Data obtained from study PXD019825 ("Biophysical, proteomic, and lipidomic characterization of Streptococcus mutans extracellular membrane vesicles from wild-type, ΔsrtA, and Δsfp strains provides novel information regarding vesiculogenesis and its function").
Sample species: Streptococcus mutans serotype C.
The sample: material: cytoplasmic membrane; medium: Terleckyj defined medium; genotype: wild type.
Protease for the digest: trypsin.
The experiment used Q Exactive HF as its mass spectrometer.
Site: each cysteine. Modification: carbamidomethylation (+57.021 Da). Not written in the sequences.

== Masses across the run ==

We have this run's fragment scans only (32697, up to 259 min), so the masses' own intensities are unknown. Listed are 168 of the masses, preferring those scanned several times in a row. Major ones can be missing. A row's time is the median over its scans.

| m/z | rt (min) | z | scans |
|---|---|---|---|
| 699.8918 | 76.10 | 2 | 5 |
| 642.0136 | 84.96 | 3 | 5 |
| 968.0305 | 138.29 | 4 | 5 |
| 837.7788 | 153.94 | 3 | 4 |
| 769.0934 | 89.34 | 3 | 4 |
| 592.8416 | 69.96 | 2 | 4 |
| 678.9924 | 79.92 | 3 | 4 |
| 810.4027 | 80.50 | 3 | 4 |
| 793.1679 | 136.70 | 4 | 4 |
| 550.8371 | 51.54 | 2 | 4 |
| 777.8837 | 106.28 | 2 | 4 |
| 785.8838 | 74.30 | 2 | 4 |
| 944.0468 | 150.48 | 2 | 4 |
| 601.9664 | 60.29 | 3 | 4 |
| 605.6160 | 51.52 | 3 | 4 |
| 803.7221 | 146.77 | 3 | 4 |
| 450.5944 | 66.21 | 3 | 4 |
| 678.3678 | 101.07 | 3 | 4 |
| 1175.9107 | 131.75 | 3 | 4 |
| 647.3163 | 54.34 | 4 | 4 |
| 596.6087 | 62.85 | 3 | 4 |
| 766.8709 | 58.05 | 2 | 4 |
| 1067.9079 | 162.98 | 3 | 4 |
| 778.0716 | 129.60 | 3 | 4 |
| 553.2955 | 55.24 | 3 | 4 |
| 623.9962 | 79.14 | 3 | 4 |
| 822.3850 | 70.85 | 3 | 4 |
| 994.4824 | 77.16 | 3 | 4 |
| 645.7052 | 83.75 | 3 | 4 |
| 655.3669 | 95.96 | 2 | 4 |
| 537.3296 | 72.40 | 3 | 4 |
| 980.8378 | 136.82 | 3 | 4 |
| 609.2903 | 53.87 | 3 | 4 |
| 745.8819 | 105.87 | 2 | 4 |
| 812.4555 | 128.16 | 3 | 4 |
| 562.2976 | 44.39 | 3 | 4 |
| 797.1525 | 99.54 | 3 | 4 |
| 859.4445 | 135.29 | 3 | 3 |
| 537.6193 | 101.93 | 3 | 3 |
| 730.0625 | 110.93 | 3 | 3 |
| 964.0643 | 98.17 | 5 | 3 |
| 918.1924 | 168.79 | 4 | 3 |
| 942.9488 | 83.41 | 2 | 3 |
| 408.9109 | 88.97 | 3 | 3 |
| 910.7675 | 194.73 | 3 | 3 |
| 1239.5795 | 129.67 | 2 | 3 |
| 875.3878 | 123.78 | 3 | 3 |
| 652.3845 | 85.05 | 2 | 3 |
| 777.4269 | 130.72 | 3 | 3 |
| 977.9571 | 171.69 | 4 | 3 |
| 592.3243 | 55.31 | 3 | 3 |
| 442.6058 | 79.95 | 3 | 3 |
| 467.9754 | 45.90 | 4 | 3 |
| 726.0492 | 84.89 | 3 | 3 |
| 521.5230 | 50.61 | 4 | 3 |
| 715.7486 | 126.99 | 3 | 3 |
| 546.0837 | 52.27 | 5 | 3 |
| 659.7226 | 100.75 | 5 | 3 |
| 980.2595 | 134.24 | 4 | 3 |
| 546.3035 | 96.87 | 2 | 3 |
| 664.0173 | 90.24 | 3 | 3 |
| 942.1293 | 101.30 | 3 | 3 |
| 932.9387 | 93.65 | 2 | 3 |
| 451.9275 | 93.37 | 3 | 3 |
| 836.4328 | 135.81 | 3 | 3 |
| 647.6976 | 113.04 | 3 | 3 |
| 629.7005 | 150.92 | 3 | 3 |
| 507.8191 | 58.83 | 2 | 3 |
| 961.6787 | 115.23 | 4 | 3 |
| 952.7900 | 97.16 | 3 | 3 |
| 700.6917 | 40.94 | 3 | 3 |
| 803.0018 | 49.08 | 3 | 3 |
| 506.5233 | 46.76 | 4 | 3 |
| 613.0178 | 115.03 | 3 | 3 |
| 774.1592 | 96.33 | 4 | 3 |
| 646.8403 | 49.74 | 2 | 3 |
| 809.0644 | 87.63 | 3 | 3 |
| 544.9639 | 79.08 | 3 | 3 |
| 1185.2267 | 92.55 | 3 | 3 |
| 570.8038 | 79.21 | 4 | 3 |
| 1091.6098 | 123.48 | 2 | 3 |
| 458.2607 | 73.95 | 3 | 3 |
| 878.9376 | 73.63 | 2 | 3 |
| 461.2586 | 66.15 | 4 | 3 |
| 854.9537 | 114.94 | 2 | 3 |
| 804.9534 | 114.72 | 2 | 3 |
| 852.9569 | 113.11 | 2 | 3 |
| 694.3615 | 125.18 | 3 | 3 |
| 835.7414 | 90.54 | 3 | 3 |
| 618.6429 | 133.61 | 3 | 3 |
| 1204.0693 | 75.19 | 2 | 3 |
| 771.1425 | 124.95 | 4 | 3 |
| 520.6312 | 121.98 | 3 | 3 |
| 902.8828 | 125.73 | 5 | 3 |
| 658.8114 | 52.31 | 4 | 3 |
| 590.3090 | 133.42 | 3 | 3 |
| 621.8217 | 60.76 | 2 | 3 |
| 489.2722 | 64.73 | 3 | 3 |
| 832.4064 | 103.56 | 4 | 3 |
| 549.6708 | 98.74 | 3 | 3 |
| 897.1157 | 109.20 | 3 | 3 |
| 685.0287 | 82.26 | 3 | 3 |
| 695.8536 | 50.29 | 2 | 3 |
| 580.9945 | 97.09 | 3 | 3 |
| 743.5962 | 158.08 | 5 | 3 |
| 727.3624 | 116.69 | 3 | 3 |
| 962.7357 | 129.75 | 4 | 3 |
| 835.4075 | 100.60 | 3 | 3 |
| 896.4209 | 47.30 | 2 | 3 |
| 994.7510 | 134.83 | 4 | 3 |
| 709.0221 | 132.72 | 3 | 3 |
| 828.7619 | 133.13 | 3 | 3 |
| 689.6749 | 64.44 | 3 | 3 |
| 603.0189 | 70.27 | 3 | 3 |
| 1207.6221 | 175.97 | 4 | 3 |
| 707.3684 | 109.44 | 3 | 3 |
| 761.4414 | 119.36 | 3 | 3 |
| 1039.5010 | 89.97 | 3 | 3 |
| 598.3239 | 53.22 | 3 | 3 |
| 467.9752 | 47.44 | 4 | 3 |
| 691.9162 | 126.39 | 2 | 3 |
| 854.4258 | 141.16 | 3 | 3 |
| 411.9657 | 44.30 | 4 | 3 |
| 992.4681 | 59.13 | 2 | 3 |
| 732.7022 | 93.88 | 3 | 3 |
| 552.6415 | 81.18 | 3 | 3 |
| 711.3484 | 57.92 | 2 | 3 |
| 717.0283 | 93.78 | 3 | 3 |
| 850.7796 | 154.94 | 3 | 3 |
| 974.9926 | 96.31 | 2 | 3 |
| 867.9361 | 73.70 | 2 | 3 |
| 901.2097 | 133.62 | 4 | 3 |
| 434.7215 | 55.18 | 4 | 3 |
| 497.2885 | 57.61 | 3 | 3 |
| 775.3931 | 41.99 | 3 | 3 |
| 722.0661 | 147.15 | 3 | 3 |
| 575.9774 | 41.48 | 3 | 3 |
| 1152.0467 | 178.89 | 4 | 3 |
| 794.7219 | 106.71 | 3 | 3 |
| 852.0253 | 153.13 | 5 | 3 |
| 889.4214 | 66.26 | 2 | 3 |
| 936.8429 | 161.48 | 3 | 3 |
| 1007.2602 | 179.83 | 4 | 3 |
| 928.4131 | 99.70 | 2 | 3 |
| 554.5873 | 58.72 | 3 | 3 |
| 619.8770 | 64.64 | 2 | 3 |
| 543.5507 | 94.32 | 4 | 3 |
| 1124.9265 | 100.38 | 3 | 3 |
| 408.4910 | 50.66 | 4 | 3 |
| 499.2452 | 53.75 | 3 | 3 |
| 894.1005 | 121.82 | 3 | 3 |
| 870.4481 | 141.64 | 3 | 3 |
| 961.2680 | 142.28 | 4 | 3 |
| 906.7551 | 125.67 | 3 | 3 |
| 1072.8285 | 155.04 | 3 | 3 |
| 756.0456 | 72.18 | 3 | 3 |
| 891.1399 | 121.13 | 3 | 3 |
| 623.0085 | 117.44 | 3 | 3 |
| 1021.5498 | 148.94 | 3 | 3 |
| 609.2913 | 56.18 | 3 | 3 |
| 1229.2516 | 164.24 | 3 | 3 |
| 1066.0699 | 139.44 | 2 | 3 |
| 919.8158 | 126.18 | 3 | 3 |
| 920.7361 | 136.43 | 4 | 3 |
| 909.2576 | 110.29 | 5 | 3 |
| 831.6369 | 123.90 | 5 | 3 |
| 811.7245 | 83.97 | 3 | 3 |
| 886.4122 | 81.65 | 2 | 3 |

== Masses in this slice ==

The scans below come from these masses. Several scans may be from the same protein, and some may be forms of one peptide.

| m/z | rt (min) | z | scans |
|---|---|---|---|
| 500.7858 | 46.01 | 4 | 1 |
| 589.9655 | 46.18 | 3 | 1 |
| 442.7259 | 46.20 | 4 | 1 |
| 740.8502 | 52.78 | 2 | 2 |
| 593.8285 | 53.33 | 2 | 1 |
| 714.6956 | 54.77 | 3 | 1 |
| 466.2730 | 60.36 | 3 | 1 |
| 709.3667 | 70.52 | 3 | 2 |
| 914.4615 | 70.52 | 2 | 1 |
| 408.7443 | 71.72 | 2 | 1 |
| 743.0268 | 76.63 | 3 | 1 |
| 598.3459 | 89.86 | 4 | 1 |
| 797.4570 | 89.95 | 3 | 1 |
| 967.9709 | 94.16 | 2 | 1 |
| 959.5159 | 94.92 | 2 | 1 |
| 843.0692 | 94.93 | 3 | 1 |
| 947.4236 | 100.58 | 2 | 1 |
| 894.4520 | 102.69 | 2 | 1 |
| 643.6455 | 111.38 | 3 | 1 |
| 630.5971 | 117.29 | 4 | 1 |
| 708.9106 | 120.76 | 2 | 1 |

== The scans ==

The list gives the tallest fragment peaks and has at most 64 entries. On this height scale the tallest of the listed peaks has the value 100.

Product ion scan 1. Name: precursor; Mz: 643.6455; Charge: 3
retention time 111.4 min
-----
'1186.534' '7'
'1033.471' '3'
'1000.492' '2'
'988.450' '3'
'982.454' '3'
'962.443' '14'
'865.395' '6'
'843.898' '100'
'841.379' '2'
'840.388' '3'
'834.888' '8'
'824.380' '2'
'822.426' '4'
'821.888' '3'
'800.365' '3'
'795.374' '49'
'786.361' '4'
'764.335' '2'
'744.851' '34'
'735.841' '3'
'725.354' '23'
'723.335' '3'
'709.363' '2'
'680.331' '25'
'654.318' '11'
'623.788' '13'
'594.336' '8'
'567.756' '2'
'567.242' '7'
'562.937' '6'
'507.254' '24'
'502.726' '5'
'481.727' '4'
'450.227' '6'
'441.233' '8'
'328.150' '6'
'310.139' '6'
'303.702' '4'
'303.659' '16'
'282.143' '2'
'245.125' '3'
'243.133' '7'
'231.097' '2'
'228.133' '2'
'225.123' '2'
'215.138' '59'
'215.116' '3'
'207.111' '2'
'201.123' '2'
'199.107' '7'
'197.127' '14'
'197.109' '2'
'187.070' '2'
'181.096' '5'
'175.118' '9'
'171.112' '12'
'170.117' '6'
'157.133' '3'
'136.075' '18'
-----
Proposed sequence: EIPTELIEAADAFGSTSR + a sodium ion in place of a proton (+21.982 Da) (site open)
Est. probability: 0.90
From: ABC transporter permease/substrate binding protein (IGS65_002940, A0AAX1K4T5)
Annotation:
  171.112 internal PT-CO
  175.118 y1
  181.096 internal PT-H2O
  187.070 internal AD
  199.107 internal PT
  215.138 a2
  225.123 b2-H2O
  231.097 internal TE
  243.133 b2
  245.125 y2-NH3
  310.139 internal PTE-H2O
  328.150 internal PTE
  441.233 b4
  450.227 y4
  507.254 y5
  562.937 y16^3
  567.242 y11^2
  623.788 y12^2
  654.318 y6
  680.331 y13^2
  725.354 y7
  735.841 y14-H2O^2
  744.851 y14^2
  786.361 y15-H2O^2
  795.374 y15^2
  834.888 y16-H2O^2
  840.388 y8
  843.898 y16^2
  982.454 y10
  1000.492 b9-H2O

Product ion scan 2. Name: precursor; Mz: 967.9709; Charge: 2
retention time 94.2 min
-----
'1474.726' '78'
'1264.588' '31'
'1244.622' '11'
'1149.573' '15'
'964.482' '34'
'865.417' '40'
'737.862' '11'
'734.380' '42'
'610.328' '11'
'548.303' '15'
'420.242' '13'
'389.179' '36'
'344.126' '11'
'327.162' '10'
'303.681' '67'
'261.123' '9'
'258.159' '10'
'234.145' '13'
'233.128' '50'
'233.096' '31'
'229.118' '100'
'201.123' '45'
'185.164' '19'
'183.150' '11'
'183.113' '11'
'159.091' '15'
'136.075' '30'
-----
Proposed sequence: VEMTPLDNAVMWQSVSK
Est. probability: 0.99
From: ABC transporter permease/substrate binding protein (IGS65_002940, A0AAX1K4T5)
Annotation:
  159.091 imm W
  201.123 a2
  229.118 b2
  233.096 internal MT
  234.145 y2
  420.242 y4
  548.303 y5
  734.380 y6
  737.862 y13^2
  865.417 y7
  964.482 y8
  1149.573 y10
  1264.588 y11
  1474.726 y13

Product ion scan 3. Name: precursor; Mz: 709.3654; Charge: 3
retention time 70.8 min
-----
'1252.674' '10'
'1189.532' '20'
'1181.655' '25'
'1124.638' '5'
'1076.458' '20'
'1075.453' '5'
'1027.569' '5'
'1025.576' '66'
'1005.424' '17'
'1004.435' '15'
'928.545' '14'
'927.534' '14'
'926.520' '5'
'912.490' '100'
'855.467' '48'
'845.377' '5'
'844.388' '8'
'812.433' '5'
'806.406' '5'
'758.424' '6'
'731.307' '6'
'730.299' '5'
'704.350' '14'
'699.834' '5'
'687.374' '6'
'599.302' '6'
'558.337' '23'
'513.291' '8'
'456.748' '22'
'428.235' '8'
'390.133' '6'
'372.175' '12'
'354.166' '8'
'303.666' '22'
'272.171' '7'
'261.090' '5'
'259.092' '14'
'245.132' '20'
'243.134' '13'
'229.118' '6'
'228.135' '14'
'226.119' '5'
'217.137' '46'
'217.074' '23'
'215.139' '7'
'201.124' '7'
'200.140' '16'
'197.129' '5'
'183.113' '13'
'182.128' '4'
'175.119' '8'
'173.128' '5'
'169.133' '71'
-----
Proposed sequence: LMEELEEAGVIGPAEGTKPR
Est. probability: 0.99
From: DNA translocase FtsK (ftsK, Q8DSX7)
Annotation:
  175.119 y1
  215.139 internal EL-CO
  217.137 a2
  226.119 internal GPA
  228.135 internal AGV
  243.134 internal EL
  245.132 b2
  259.092 internal EE
  261.090 internal ME
  272.171 y2
  354.166 internal EEL-H2O
  372.175 internal EEL
  390.133 internal MEE
  428.235 y8^2
  456.748 y9^2
  513.291 y10^2
  558.337 y5
  687.374 y6
  758.424 y7
  812.433 y16^2
  855.467 y8
  912.490 y9
  1025.576 y10
  1124.638 y11
  1181.655 y12

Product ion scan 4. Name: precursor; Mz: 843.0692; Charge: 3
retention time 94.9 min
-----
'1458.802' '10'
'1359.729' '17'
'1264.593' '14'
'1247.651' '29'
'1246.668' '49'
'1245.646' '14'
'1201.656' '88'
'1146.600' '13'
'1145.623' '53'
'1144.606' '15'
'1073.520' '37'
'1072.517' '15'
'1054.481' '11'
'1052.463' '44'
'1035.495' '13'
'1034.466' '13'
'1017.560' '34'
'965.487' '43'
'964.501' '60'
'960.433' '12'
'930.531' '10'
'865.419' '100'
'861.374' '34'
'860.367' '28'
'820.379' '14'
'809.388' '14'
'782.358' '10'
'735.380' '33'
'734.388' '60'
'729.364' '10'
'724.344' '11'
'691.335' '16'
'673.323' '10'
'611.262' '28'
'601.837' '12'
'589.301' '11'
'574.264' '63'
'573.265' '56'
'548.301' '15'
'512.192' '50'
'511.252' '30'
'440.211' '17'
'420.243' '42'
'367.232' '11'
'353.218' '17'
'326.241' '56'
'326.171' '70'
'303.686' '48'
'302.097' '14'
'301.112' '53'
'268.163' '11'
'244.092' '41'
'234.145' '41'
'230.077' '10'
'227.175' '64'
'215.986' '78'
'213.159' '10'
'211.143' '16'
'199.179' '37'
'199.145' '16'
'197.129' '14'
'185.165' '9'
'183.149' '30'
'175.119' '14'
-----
Proposed sequence: DQGYKVEMTPLDNAVMWQSVSK at M+1
Est. probability: 0.95
From: ABC transporter permease/substrate binding protein (IGS65_002940, A0AAX1K4T5)
Annotation:
  234.145 y2
  244.092 b2
  301.112 b3
  326.171 internal PLD
  420.243 y4
  440.211 internal PLDN
  511.252 internal PLDNA
  548.301 y5
  574.264 b5-H2O
  673.323 b6-H2O
  691.335 b6
  729.364 y13-NH3^2
  734.388 y6
  820.379 b7
  865.419 y7
  1034.466 b9-H2O
  1052.463 b9
  1264.593 y11

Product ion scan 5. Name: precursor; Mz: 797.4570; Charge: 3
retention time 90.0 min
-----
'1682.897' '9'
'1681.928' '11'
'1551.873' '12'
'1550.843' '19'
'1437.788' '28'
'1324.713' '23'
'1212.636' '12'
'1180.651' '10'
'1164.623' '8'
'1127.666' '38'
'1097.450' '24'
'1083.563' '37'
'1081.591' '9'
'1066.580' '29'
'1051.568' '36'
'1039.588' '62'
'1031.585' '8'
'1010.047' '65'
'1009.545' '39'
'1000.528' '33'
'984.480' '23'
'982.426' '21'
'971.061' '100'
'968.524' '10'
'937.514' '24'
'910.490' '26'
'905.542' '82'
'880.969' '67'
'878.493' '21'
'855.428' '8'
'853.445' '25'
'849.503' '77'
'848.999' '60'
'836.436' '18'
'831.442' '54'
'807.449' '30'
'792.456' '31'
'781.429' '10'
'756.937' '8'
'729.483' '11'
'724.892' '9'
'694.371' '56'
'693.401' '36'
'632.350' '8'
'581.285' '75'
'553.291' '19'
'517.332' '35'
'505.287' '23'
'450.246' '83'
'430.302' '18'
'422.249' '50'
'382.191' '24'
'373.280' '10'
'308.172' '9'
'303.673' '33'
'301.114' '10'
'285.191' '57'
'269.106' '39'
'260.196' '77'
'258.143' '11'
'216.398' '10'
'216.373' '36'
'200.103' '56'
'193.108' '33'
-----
Proposed sequence: AAGIHMILATQRPSVDVISGLIK
Est. probability: 0.99
From: DNA translocase FtsK (ftsK, Q8DSX7)
Annotation:
  200.103 b3
  258.143 internal ISG
  260.196 y2
  269.106 internal HM
  308.172 internal GIH
  373.280 y3
  382.191 internal IHM
  422.249 a5
  430.302 y4
  450.246 b5
  517.332 y5
  553.291 a6
  581.285 b6
  632.350 b12^2
  694.371 b7
  729.483 y7
  756.937 y14^2
  792.456 y15^2
  807.449 b8
  831.442 b16^2
  848.999 y16^2
  849.503 y16^2 M+1
  878.493 b9
  880.969 b17^2
  905.542 y17^2
  937.514 b18^2
  971.061 y18^2
  1000.528 b20-H2O^2
  1009.545 b20^2
  1010.047 b20^2 M+1
  1039.588 y19^2
  1127.666 y11

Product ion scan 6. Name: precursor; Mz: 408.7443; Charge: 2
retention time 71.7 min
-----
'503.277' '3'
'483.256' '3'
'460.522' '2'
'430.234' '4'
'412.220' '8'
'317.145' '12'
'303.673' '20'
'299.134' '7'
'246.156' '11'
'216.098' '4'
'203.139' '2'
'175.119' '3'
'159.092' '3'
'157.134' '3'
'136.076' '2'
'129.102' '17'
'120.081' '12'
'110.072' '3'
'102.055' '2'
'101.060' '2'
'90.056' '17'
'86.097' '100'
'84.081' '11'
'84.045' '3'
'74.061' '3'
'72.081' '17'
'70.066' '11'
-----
Proposed sequence: TNTIIALA
Est. probability: 0.98
From: ABC transporter permease/substrate binding protein (IGS65_002940, A0AAX1K4T5)
Annotation:
  74.061 a1
  86.097 imm L/I
  90.056 y1
  203.139 y2
  216.098 b2
  299.134 b3-H2O
  317.145 b3
  412.220 b4-H2O
  430.234 b4

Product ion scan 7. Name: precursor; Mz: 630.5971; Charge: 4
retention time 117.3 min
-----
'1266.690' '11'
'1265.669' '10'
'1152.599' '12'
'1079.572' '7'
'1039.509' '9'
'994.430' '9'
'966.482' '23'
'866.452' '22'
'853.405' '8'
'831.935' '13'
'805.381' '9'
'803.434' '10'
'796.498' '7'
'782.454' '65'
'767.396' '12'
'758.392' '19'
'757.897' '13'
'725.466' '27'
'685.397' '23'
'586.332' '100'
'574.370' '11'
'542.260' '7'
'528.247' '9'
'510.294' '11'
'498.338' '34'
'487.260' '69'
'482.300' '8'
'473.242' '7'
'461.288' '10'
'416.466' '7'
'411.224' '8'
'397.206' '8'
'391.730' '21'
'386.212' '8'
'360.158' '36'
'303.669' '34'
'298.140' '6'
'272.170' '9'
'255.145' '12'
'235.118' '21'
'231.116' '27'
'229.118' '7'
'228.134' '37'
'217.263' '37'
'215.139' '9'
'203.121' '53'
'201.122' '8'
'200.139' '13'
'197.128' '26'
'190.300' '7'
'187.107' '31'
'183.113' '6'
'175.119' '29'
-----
Proposed sequence: MVELSVYNDIPHLLIPVVTNPR
Est. probability: 0.90
From: DNA translocase FtsK (ftsK, Q8DSX7)
Annotation:
  175.119 y1
  183.113 internal LS-H2O
  187.107 internal SV
  197.128 internal PV
  201.122 internal LS
  203.121 a2
  229.118 internal VE
  231.116 b2
  235.118 internal PH
  255.145 y2-NH3
  272.170 y2
  360.158 b3
  386.212 y3
  391.730 y7^2
  461.288 internal IPHL
  473.242 b4
  487.260 y4
  542.260 b5-H2O
  574.370 internal PHLLI
  586.332 y5
  685.397 y6
  782.454 y7

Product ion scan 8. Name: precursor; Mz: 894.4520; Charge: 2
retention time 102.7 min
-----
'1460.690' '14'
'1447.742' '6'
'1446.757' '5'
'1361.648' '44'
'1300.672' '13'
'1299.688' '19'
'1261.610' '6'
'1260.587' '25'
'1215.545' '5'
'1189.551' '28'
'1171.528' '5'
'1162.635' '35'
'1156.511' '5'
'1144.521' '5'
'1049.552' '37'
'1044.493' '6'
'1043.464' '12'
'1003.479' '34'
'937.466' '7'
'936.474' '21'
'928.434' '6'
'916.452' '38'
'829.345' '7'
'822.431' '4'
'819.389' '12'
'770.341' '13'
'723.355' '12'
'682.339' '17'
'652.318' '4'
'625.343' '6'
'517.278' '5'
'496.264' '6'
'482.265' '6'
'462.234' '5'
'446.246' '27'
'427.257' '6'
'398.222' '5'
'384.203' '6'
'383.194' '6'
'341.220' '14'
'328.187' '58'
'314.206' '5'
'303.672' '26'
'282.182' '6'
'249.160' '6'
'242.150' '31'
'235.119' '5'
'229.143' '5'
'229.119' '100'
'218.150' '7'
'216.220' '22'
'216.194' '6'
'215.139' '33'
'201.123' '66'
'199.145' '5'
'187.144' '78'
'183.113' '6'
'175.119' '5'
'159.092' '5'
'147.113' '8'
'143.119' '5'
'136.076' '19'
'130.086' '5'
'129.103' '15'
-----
Proposed sequence: DIVVTAWSPHWMFAK
Est. probability: 0.99
From: ABC transporter permease/substrate binding protein (IGS65_002940, A0AAX1K4T5)
Annotation:
  129.103 y1-H2O
  130.086 y1-NH3
  147.113 y1
  159.092 imm W
  199.145 internal VV
  201.123 a2
  218.150 y2
  229.119 b2
  235.119 internal PH
  328.187 b3
  427.257 b4
  496.264 y4
  682.339 y5
  770.341 internal PHWMFA
  819.389 y6
  916.452 y7
  1003.479 y8
  1189.551 y9
  1260.587 y10
  1361.648 y11
Probable second peptide in the scan: IQVFHLLNVAGAYWR [z=2] - y1 175.119, b2 242.150, b3 341.220, b5 625.343, y5 652.318, y6 723.355, y7 822.431, y8 936.474, y9 1049.552, y10 1162.635, y11 1299.688, y12 1446.757

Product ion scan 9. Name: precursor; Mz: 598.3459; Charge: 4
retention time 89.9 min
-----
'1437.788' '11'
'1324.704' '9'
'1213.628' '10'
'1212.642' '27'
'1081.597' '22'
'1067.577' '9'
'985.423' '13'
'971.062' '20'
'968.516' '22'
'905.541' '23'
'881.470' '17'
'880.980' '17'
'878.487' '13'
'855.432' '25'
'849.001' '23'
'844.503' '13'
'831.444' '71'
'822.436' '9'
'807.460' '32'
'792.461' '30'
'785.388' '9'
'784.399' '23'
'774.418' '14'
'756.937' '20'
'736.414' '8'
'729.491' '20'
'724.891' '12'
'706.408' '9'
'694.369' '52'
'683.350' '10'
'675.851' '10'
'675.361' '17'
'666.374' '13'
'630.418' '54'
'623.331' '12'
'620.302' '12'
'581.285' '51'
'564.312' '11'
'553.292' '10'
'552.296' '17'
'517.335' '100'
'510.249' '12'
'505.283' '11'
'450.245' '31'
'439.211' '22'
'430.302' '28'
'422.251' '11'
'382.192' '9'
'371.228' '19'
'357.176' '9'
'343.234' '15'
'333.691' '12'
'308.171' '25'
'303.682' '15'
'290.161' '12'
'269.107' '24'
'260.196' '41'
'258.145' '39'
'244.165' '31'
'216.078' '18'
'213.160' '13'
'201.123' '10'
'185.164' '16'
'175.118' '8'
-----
Same neutral mass as scan 5, in a different charge state and at about the same time. The peaks in common include that scan's y4, y5, y7, y14^2, y15^2, y16^2, y17^2 and y18^2.
Proposed sequence: AAGIHMILATQRPSVDVISGLIK
Est. probability: 0.99
From: DNA translocase FtsK (ftsK, Q8DSX7)
Annotation:
  185.164 internal VI-CO
  201.123 internal IS
  213.160 internal VI
  258.145 internal ISG
  260.196 y2
  269.107 internal HM
  308.171 internal GIH
  371.228 internal ISGL
  382.192 internal IHM
  422.251 a5
  430.302 y4
  439.211 internal GIHM
  450.245 b5
  517.335 y5
  553.292 a6
  581.285 b6
  630.418 y6
  666.374 a7
  694.369 b7
  706.408 y13^2
  729.491 y7
  756.937 y14^2
  792.461 y15^2
  807.460 b8
  822.436 b16-H2O^2
  831.444 b16^2
  844.503 y8
  849.001 y16^2
  878.487 b9
  880.980 b17^2
  905.541 y17^2
  971.062 y18^2

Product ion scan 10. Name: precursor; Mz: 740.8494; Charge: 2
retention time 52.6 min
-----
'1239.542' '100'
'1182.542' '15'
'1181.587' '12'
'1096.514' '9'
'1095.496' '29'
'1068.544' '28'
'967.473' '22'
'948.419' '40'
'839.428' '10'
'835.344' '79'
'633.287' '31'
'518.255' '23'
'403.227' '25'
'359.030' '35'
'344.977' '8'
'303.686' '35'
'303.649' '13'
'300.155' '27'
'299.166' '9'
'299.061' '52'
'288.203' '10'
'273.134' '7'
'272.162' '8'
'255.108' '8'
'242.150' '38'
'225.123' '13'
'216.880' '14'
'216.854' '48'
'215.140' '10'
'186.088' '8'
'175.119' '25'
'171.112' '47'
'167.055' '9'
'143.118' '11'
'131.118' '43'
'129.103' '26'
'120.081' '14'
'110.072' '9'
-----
Proposed sequence: LQGSFISDDDVER
Est. probability: 0.99
From: DNA translocase FtsK (ftsK, Q8DSX7)
Annotation:
  120.081 imm F
  175.119 y1
  186.088 internal QG
  225.123 b2-NH3
  242.150 b2
  299.166 b3
  403.227 y3
  518.255 y4
  633.287 y5
  835.344 y7
  948.419 y8
  1095.496 y9
  1182.542 y10
  1239.542 y11

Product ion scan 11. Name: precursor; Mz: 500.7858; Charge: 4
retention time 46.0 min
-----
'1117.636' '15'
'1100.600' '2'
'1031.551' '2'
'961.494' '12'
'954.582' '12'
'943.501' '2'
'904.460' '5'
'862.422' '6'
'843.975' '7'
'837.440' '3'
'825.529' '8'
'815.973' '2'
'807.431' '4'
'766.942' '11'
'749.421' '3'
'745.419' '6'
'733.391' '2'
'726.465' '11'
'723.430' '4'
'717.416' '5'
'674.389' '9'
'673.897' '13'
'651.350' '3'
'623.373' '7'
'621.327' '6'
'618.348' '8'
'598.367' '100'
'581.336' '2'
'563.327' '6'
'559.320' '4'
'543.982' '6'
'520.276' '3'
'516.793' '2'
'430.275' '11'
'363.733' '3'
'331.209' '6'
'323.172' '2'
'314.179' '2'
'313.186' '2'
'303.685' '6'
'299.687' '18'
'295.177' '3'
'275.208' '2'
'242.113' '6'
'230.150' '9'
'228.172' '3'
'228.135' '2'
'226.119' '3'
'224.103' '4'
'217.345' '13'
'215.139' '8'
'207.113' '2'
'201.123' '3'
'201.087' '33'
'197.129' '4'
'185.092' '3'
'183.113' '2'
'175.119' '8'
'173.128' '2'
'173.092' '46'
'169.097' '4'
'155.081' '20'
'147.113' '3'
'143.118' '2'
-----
Proposed sequence: AEIGPSVTKYEVKPAVGVR
Est. probability: 0.99
From: DNA translocase FtsK (ftsK, Q8DSX7)
Annotation:
  155.081 internal GP
  169.097 internal PA
  173.092 a2
  173.128 internal VT-CO
  175.119 y1
  183.113 internal VT-H2O
  185.092 internal PS
  201.087 b2
  201.123 internal VT
  224.103 internal GPS-H2O
  228.135 internal AVG
  228.172 internal VK
  230.150 internal TK
  242.113 internal GPS
  299.687 y6^2
  314.179 y3-NH3
  331.209 y3
  363.733 y7^2
  430.275 y4
  520.276 internal KYEV
  543.982 y15^3
  559.320 y10^2
  581.336 y6-NH3
  598.367 y6
  623.373 y11^2
  673.897 y12^2
  723.430 y13^2
  726.465 y7
  766.942 y14^2
  825.529 y8
  843.975 y16^2
  954.582 y9
  1100.600 y10-NH3
  1117.636 y10

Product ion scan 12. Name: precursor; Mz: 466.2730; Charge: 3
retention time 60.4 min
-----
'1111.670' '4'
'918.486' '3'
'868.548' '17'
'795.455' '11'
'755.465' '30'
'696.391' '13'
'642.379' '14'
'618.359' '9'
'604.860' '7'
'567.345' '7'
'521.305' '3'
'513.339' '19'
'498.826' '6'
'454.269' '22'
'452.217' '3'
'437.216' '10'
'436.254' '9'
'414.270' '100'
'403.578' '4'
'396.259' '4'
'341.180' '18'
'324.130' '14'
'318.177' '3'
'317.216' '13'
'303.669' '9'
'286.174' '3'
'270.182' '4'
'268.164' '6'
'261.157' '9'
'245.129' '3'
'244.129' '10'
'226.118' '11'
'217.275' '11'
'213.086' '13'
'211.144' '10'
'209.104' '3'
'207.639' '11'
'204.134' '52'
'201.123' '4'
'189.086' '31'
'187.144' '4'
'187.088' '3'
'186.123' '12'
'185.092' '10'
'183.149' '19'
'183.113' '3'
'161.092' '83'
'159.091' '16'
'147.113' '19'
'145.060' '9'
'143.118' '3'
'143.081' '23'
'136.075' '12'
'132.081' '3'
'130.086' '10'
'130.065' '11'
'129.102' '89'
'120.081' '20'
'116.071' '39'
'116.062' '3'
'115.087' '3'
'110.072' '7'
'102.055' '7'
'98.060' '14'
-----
Proposed sequence: TSPDKLLEVPLGK
Est. probability: 0.99
From: a variant or close relative of DNA translocase FtsK (ftsK, Q8DSX7)
Annotation:
  102.055 imm E
  129.102 y1-H2O
  130.086 y1-NH3
  147.113 y1
  161.092 a2
  183.149 internal PL-CO
  185.092 internal SP
  186.123 y2-H2O
  189.086 b2
  204.134 y2
  207.639 y4^2
  211.144 internal PL
  213.086 internal PD
  244.129 internal DK
  268.164 internal PLG
  317.216 y3
  341.180 internal PDK
  396.259 y4-H2O
  403.578 y11^3
  414.270 y4
  498.826 y9^2
  513.339 y5
  567.345 internal PDKLL
  604.860 y11^2
  642.379 y6
  696.391 internal PDKLLE
  755.465 y7
  868.548 y8
  1111.670 y10

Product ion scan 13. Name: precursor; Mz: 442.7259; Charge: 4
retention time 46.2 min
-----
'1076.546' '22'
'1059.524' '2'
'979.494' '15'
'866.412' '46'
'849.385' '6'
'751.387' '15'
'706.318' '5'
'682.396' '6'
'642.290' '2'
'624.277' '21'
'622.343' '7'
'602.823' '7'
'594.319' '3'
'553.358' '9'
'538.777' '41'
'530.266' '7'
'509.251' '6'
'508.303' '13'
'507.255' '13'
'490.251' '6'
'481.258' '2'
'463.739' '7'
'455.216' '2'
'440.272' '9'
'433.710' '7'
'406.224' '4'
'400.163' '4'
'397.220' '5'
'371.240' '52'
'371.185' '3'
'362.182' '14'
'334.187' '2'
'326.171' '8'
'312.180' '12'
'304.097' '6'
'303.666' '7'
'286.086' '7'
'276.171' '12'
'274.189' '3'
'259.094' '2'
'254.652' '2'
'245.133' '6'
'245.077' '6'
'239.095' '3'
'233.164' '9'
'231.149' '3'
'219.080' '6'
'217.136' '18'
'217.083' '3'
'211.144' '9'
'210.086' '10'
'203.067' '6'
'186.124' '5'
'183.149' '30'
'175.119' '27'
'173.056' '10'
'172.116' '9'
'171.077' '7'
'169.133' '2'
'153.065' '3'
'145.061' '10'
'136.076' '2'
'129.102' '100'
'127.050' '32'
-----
Proposed sequence: GDMLFKPIDENHPVR
Est. probability: 0.99
From: DNA translocase FtsK (ftsK, Q8DSX7)
Annotation:
  145.061 a2
  173.056 b2
  175.119 y1
  183.149 internal PI-CO
  186.124 y3^2
  211.144 internal PI
  217.083 internal DE-CO
  217.136 internal ML-CO
  245.077 internal DE
  245.133 internal ML
  254.652 y4^2
  274.189 y2
  276.171 internal FK
  286.086 b3-H2O
  304.097 b3
  326.171 internal PID
  334.187 internal HPV
  371.240 y3
  433.710 y7^2
  455.216 internal PIDE
  490.251 y8^2
  508.303 y4
  509.251 b9^2
  530.266 y9-NH3^2
  538.777 y9^2
  594.319 y10-NH3^2
  602.823 y10^2
  622.343 y5
  706.318 internal PIDENH
  751.387 y6
  849.385 y7-NH3
  866.412 y7
  979.494 y8
  1059.524 y9-NH3
  1076.546 y9

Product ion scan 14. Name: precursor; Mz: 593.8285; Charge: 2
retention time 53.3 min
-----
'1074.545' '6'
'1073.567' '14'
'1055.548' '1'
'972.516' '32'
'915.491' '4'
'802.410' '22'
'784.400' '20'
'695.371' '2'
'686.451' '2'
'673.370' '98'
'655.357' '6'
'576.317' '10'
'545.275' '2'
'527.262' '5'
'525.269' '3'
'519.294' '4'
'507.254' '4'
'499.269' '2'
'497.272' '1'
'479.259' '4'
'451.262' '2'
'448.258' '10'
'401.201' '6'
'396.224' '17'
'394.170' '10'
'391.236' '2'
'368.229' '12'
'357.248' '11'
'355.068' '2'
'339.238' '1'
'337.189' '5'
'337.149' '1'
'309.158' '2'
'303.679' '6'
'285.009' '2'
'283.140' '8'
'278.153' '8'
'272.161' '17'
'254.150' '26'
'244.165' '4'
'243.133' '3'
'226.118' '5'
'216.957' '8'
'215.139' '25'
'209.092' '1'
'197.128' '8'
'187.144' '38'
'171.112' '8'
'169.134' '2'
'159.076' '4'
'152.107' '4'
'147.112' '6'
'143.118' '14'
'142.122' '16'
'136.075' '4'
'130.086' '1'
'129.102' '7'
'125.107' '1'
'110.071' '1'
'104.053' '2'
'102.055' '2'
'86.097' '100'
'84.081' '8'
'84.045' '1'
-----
Proposed sequence: ITGIEPGAGIMK
Est. probability: 0.99
From: ABC transporter permease/substrate binding protein (IGS65_002940, A0AAX1K4T5)
Annotation:
  84.045 imm E-H2O
  84.081 imm K-NH3
  86.097 imm L/I
  102.055 imm E
  104.053 imm M
  129.102 y1-H2O
  130.086 y1-NH3
  143.118 internal GI-CO
  147.112 y1
  159.076 internal TG
  171.112 internal GI
  187.144 a2
  197.128 b2-H2O
  215.139 b2
  226.118 internal PGA
  243.133 internal IE
  244.165 a3
  254.150 b3-H2O
  272.161 b3
  278.153 y2
  283.140 internal PGAG
  337.189 y7^2
  391.236 y3
  396.224 internal PGAGI
  401.201 internal TGIE
  448.258 y4
  519.294 y5
  527.262 internal PGAGIM
  576.317 y6
  673.370 y7
  784.400 y8-H2O
  802.410 y8
  915.491 y9
  972.516 y10
  1055.548 y11-H2O
  1073.567 y11

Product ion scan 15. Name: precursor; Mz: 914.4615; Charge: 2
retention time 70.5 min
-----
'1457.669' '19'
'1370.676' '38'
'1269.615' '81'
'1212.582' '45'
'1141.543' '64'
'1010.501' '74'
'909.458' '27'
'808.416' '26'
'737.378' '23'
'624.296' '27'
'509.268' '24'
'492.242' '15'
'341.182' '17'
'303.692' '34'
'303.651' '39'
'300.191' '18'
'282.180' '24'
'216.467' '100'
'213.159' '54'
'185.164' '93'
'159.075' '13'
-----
Proposed sequence: LVSASTGAMTTALDQAYK
Est. probability: 0.99
From: ABC transporter permease/substrate binding protein (IGS65_002940, A0AAX1K4T5)
Annotation:
  159.075 internal SA
  185.164 a2
  213.159 b2
  282.180 b3-H2O
  300.191 b3
  492.242 y4-NH3
  509.268 y4
  624.296 y5
  737.378 y6
  808.416 y7
  909.458 y8
  1010.501 y9
  1141.543 y10
  1212.582 y11
  1269.615 y12
  1370.676 y13
  1457.669 y14

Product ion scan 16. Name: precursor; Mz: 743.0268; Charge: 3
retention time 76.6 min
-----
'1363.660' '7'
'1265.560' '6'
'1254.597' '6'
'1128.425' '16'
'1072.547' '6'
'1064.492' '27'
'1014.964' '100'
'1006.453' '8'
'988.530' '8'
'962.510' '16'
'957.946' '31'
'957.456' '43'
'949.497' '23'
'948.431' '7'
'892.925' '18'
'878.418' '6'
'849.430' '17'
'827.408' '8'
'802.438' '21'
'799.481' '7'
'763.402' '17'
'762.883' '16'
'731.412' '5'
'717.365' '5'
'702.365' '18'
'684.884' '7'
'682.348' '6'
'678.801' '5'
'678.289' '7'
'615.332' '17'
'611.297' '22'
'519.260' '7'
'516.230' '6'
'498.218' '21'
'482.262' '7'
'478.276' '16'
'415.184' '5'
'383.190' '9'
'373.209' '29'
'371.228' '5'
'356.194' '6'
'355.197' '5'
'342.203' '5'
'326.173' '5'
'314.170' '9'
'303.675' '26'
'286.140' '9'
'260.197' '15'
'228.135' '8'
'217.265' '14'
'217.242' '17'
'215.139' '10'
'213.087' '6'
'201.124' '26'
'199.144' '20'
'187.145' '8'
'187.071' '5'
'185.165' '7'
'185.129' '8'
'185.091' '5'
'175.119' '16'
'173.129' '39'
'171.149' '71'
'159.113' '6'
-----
Proposed sequence: VVDEMENRYELFSHFGVR
Est. probability: 0.99
From: DNA translocase FtsK (ftsK, Q8DSX7)
Annotation:
  171.149 a2
  175.119 y1
  199.144 b2
  314.170 b3
  478.276 y4
  615.332 y5
  702.365 y6
  762.883 y12^2
  827.408 y13^2
  849.430 y7
  892.925 y14^2
  948.431 y15-H2O^2
  957.456 y15^2
  962.510 y8
  1006.453 y16-NH3^2
  1014.964 y16^2
  1064.492 y17^2
  1265.560 b10

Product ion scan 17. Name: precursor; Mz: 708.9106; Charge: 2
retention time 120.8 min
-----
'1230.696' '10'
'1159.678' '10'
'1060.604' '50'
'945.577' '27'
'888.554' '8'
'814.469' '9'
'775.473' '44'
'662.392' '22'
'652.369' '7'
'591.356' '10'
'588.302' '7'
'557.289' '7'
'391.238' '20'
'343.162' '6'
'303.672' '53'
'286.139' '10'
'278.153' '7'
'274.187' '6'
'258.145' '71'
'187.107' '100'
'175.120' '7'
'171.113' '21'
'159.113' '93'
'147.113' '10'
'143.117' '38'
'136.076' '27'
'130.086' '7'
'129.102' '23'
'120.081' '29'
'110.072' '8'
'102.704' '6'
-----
Proposed sequence: SVAVN[+0.9840]GIIASILMK
Est. probability: 0.99
From: DNA translocase FtsK (ftsK, Q8DSX7)
Annotation:
  129.102 y1-H2O
  130.086 y1-NH3
  143.117 internal VA-CO
  147.113 y1
  159.113 a2
  171.113 internal VA
  187.107 b2
  258.145 b3
  278.153 y2
  286.139 internal AVN[+0.9840]
  343.162 internal AVN[+0.9840]G
  391.238 y3
  591.356 y5
  662.392 y6
  775.473 y7
  888.554 y8
  945.577 y9
  1060.604 y10
  1159.678 y11
  1230.696 y12

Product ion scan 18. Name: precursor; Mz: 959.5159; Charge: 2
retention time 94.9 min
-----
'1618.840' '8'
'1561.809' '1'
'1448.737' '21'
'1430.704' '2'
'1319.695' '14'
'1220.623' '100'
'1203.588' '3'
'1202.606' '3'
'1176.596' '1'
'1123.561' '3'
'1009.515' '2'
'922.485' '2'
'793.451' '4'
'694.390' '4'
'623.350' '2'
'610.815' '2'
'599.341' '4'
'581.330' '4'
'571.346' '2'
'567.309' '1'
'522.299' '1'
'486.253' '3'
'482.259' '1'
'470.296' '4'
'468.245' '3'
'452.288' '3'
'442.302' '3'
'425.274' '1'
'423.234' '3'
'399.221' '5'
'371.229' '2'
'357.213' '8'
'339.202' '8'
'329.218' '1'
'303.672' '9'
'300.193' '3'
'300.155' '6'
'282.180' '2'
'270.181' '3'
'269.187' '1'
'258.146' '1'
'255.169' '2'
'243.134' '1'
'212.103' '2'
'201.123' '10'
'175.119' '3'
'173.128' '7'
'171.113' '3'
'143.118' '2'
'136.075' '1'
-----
Proposed sequence: SLVGIEVPNSEVATVTFR
Est. probability: 0.99
From: DNA translocase FtsK (ftsK, Q8DSX7)
Annotation:
  143.118 internal GI-CO
  171.113 internal GI
  173.128 a2
  175.119 y1
  201.123 b2
  212.103 internal PN
  243.134 internal IE
  270.181 internal LVG
  282.180 b3-H2O
  300.155 internal GIE
  300.193 b3
  329.218 a4
  339.202 b4-H2O
  357.213 b4
  371.229 internal VATV
  399.221 internal VGIE
  423.234 y3
  442.302 a5
  452.288 b5-H2O
  470.296 b5
  522.299 y4
  571.346 a6
  581.330 b6-H2O
  599.341 b6
  610.815 y11^2
  623.350 y5
  694.390 y6
  793.451 y7
  922.485 y8
  1009.515 y9
  1123.561 y10
  1202.606 y11-H2O
  1203.588 y11-NH3
  1220.623 y11
  1319.695 y12
  1430.704 y13-H2O
  1448.737 y13
  1561.809 y14
  1618.840 y15

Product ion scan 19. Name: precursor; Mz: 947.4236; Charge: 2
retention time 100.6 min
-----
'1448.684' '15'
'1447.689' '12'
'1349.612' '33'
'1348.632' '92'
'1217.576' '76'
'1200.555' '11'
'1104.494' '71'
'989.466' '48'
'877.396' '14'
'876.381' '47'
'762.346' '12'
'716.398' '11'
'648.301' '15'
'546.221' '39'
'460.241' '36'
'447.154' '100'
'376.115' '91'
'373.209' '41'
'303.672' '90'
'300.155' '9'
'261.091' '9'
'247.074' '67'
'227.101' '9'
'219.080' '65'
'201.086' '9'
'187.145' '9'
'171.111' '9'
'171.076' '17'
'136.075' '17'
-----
Proposed sequence: DMEAVMLDINNGMSPEK
Est. probability: 0.99
From: ABC transporter permease/substrate binding protein (IGS65_002940, A0AAX1K4T5)
Annotation:
  171.111 internal AV
  201.086 internal EA
  219.080 a2
  227.101 internal PE
  247.074 b2
  261.091 internal ME
  300.155 internal EAV
  373.209 y3
  376.115 b3
  447.154 b4
  460.241 y4
  546.221 b5
  648.301 y6
  762.346 y7
  876.381 y8
  989.466 y9
  1104.494 y10
  1200.555 y11-NH3
  1217.576 y11
  1348.632 y12
  1447.689 y13
  1448.684 y13 M+1

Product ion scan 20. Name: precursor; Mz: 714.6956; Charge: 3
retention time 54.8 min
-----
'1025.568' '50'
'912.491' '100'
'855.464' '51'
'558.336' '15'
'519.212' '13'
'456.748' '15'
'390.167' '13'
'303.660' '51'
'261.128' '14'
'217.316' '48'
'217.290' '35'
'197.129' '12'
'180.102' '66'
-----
Against scan 3, the neutral mass is about 15.99 Da heavier. Shared peaks include scan 3's y5, y8, y9, y9^2 and y10. Shifted by that mass: that scan's b2 to 261.128.
Proposed sequence: LM[+15.9949]EELEEAGVIGPAEGTKPR
Est. probability: 0.90
From: DNA translocase FtsK (ftsK, Q8DSX7)
Annotation:
  197.129 b2-CH4SO
  261.128 b2
  390.167 b3
  456.748 y9^2
  519.212 b4
  558.336 y5
  855.464 y8
  912.491 y9
  1025.568 y10

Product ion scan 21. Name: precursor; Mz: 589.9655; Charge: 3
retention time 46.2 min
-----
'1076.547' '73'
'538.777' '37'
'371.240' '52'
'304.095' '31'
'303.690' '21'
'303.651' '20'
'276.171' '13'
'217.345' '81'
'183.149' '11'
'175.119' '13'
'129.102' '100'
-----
Same neutral mass as scan 13, in a different charge state and at about the same time. Recurring here: scan 13's b3, y1, y3, y9 and y9^2.
Proposed sequence: GDMLFKPIDENHPVR
Est. probability: 0.90
From: DNA translocase FtsK (ftsK, Q8DSX7)
Annotation:
  175.119 y1
  276.171 internal FK
  304.095 b3
  371.240 y3
  538.777 y9^2
  1076.547 y9

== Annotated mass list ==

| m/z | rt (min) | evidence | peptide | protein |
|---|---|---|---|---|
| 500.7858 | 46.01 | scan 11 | AEIGPSVTKYEVKPAVGVR | ftsK |
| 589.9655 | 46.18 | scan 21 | GDMLFKPIDENHPVR | ftsK |
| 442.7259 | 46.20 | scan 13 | GDMLFKPIDENHPVR | ftsK |
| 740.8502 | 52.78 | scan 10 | LQGSFISDDDVER | ftsK |
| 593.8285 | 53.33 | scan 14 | ITGIEPGAGIMK | ABC transporter permease/substrate binding protein (A0AAX1K4T5) |
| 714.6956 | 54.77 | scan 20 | LM[+15.9949]EELEEAGVIGPAEGTKPR | ftsK |
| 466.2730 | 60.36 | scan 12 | TSPDKLLEVPLGK | a variant or close relative of ftsK |
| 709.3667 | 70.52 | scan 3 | LMEELEEAGVIGPAEGTKPR | ftsK |
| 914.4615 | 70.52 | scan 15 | LVSASTGAMTTALDQAYK | ABC transporter permease/substrate binding protein (A0AAX1K4T5) |
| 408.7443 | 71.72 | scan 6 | TNTIIALA | ABC transporter permease/substrate binding protein (A0AAX1K4T5) |
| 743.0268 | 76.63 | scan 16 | VVDEMENRYELFSHFGVR | ftsK |
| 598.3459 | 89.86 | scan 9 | AAGIHMILATQRPSVDVISGLIK | ftsK |
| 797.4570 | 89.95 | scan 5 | AAGIHMILATQRPSVDVISGLIK | ftsK |
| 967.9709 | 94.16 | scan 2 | VEMTPLDNAVMWQSVSK | ABC transporter permease/substrate binding protein (A0AAX1K4T5) |
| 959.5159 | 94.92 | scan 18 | SLVGIEVPNSEVATVTFR | ftsK |
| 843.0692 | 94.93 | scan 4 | DQGYKVEMTPLDNAVMWQSVSK at M+1 | ABC transporter permease/substrate binding protein (A0AAX1K4T5) |
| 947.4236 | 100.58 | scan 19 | DMEAVMLDINNGMSPEK | ABC transporter permease/substrate binding protein (A0AAX1K4T5) |
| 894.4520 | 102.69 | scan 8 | DIVVTAWSPHWMFAK | ABC transporter permease/substrate binding protein (A0AAX1K4T5) |
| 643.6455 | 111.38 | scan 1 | EIPTELIEAADAFGSTSR plus a sodium ion in place of a proton (+21.982 Da), site not determined | ABC transporter permease/substrate binding protein (A0AAX1K4T5) |
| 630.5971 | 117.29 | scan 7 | MVELSVYNDIPHLLIPVVTNPR | ftsK |
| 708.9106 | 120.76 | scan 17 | SVAVN[+0.9840]GIIASILMK | ftsK |

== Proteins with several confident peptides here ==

- Scans 1, 2, 4, 6, 8, 14, 15 and 19: 8 peptides of ABC transporter permease/substrate binding protein (IGS65_002940, A0AAX1K4T5). These scans cover residues 181-198, 290-297, 346-367, 430-441, 458-475, 479-493 and 540-556 of its 576 residues.
- Scans 3, 5, 7, 9, 10, 11, 12, 13, 16, 17, 18, 20 and 21: 10 peptides of DNA translocase FtsK (ftsK, Q8DSX7) or of its close relatives.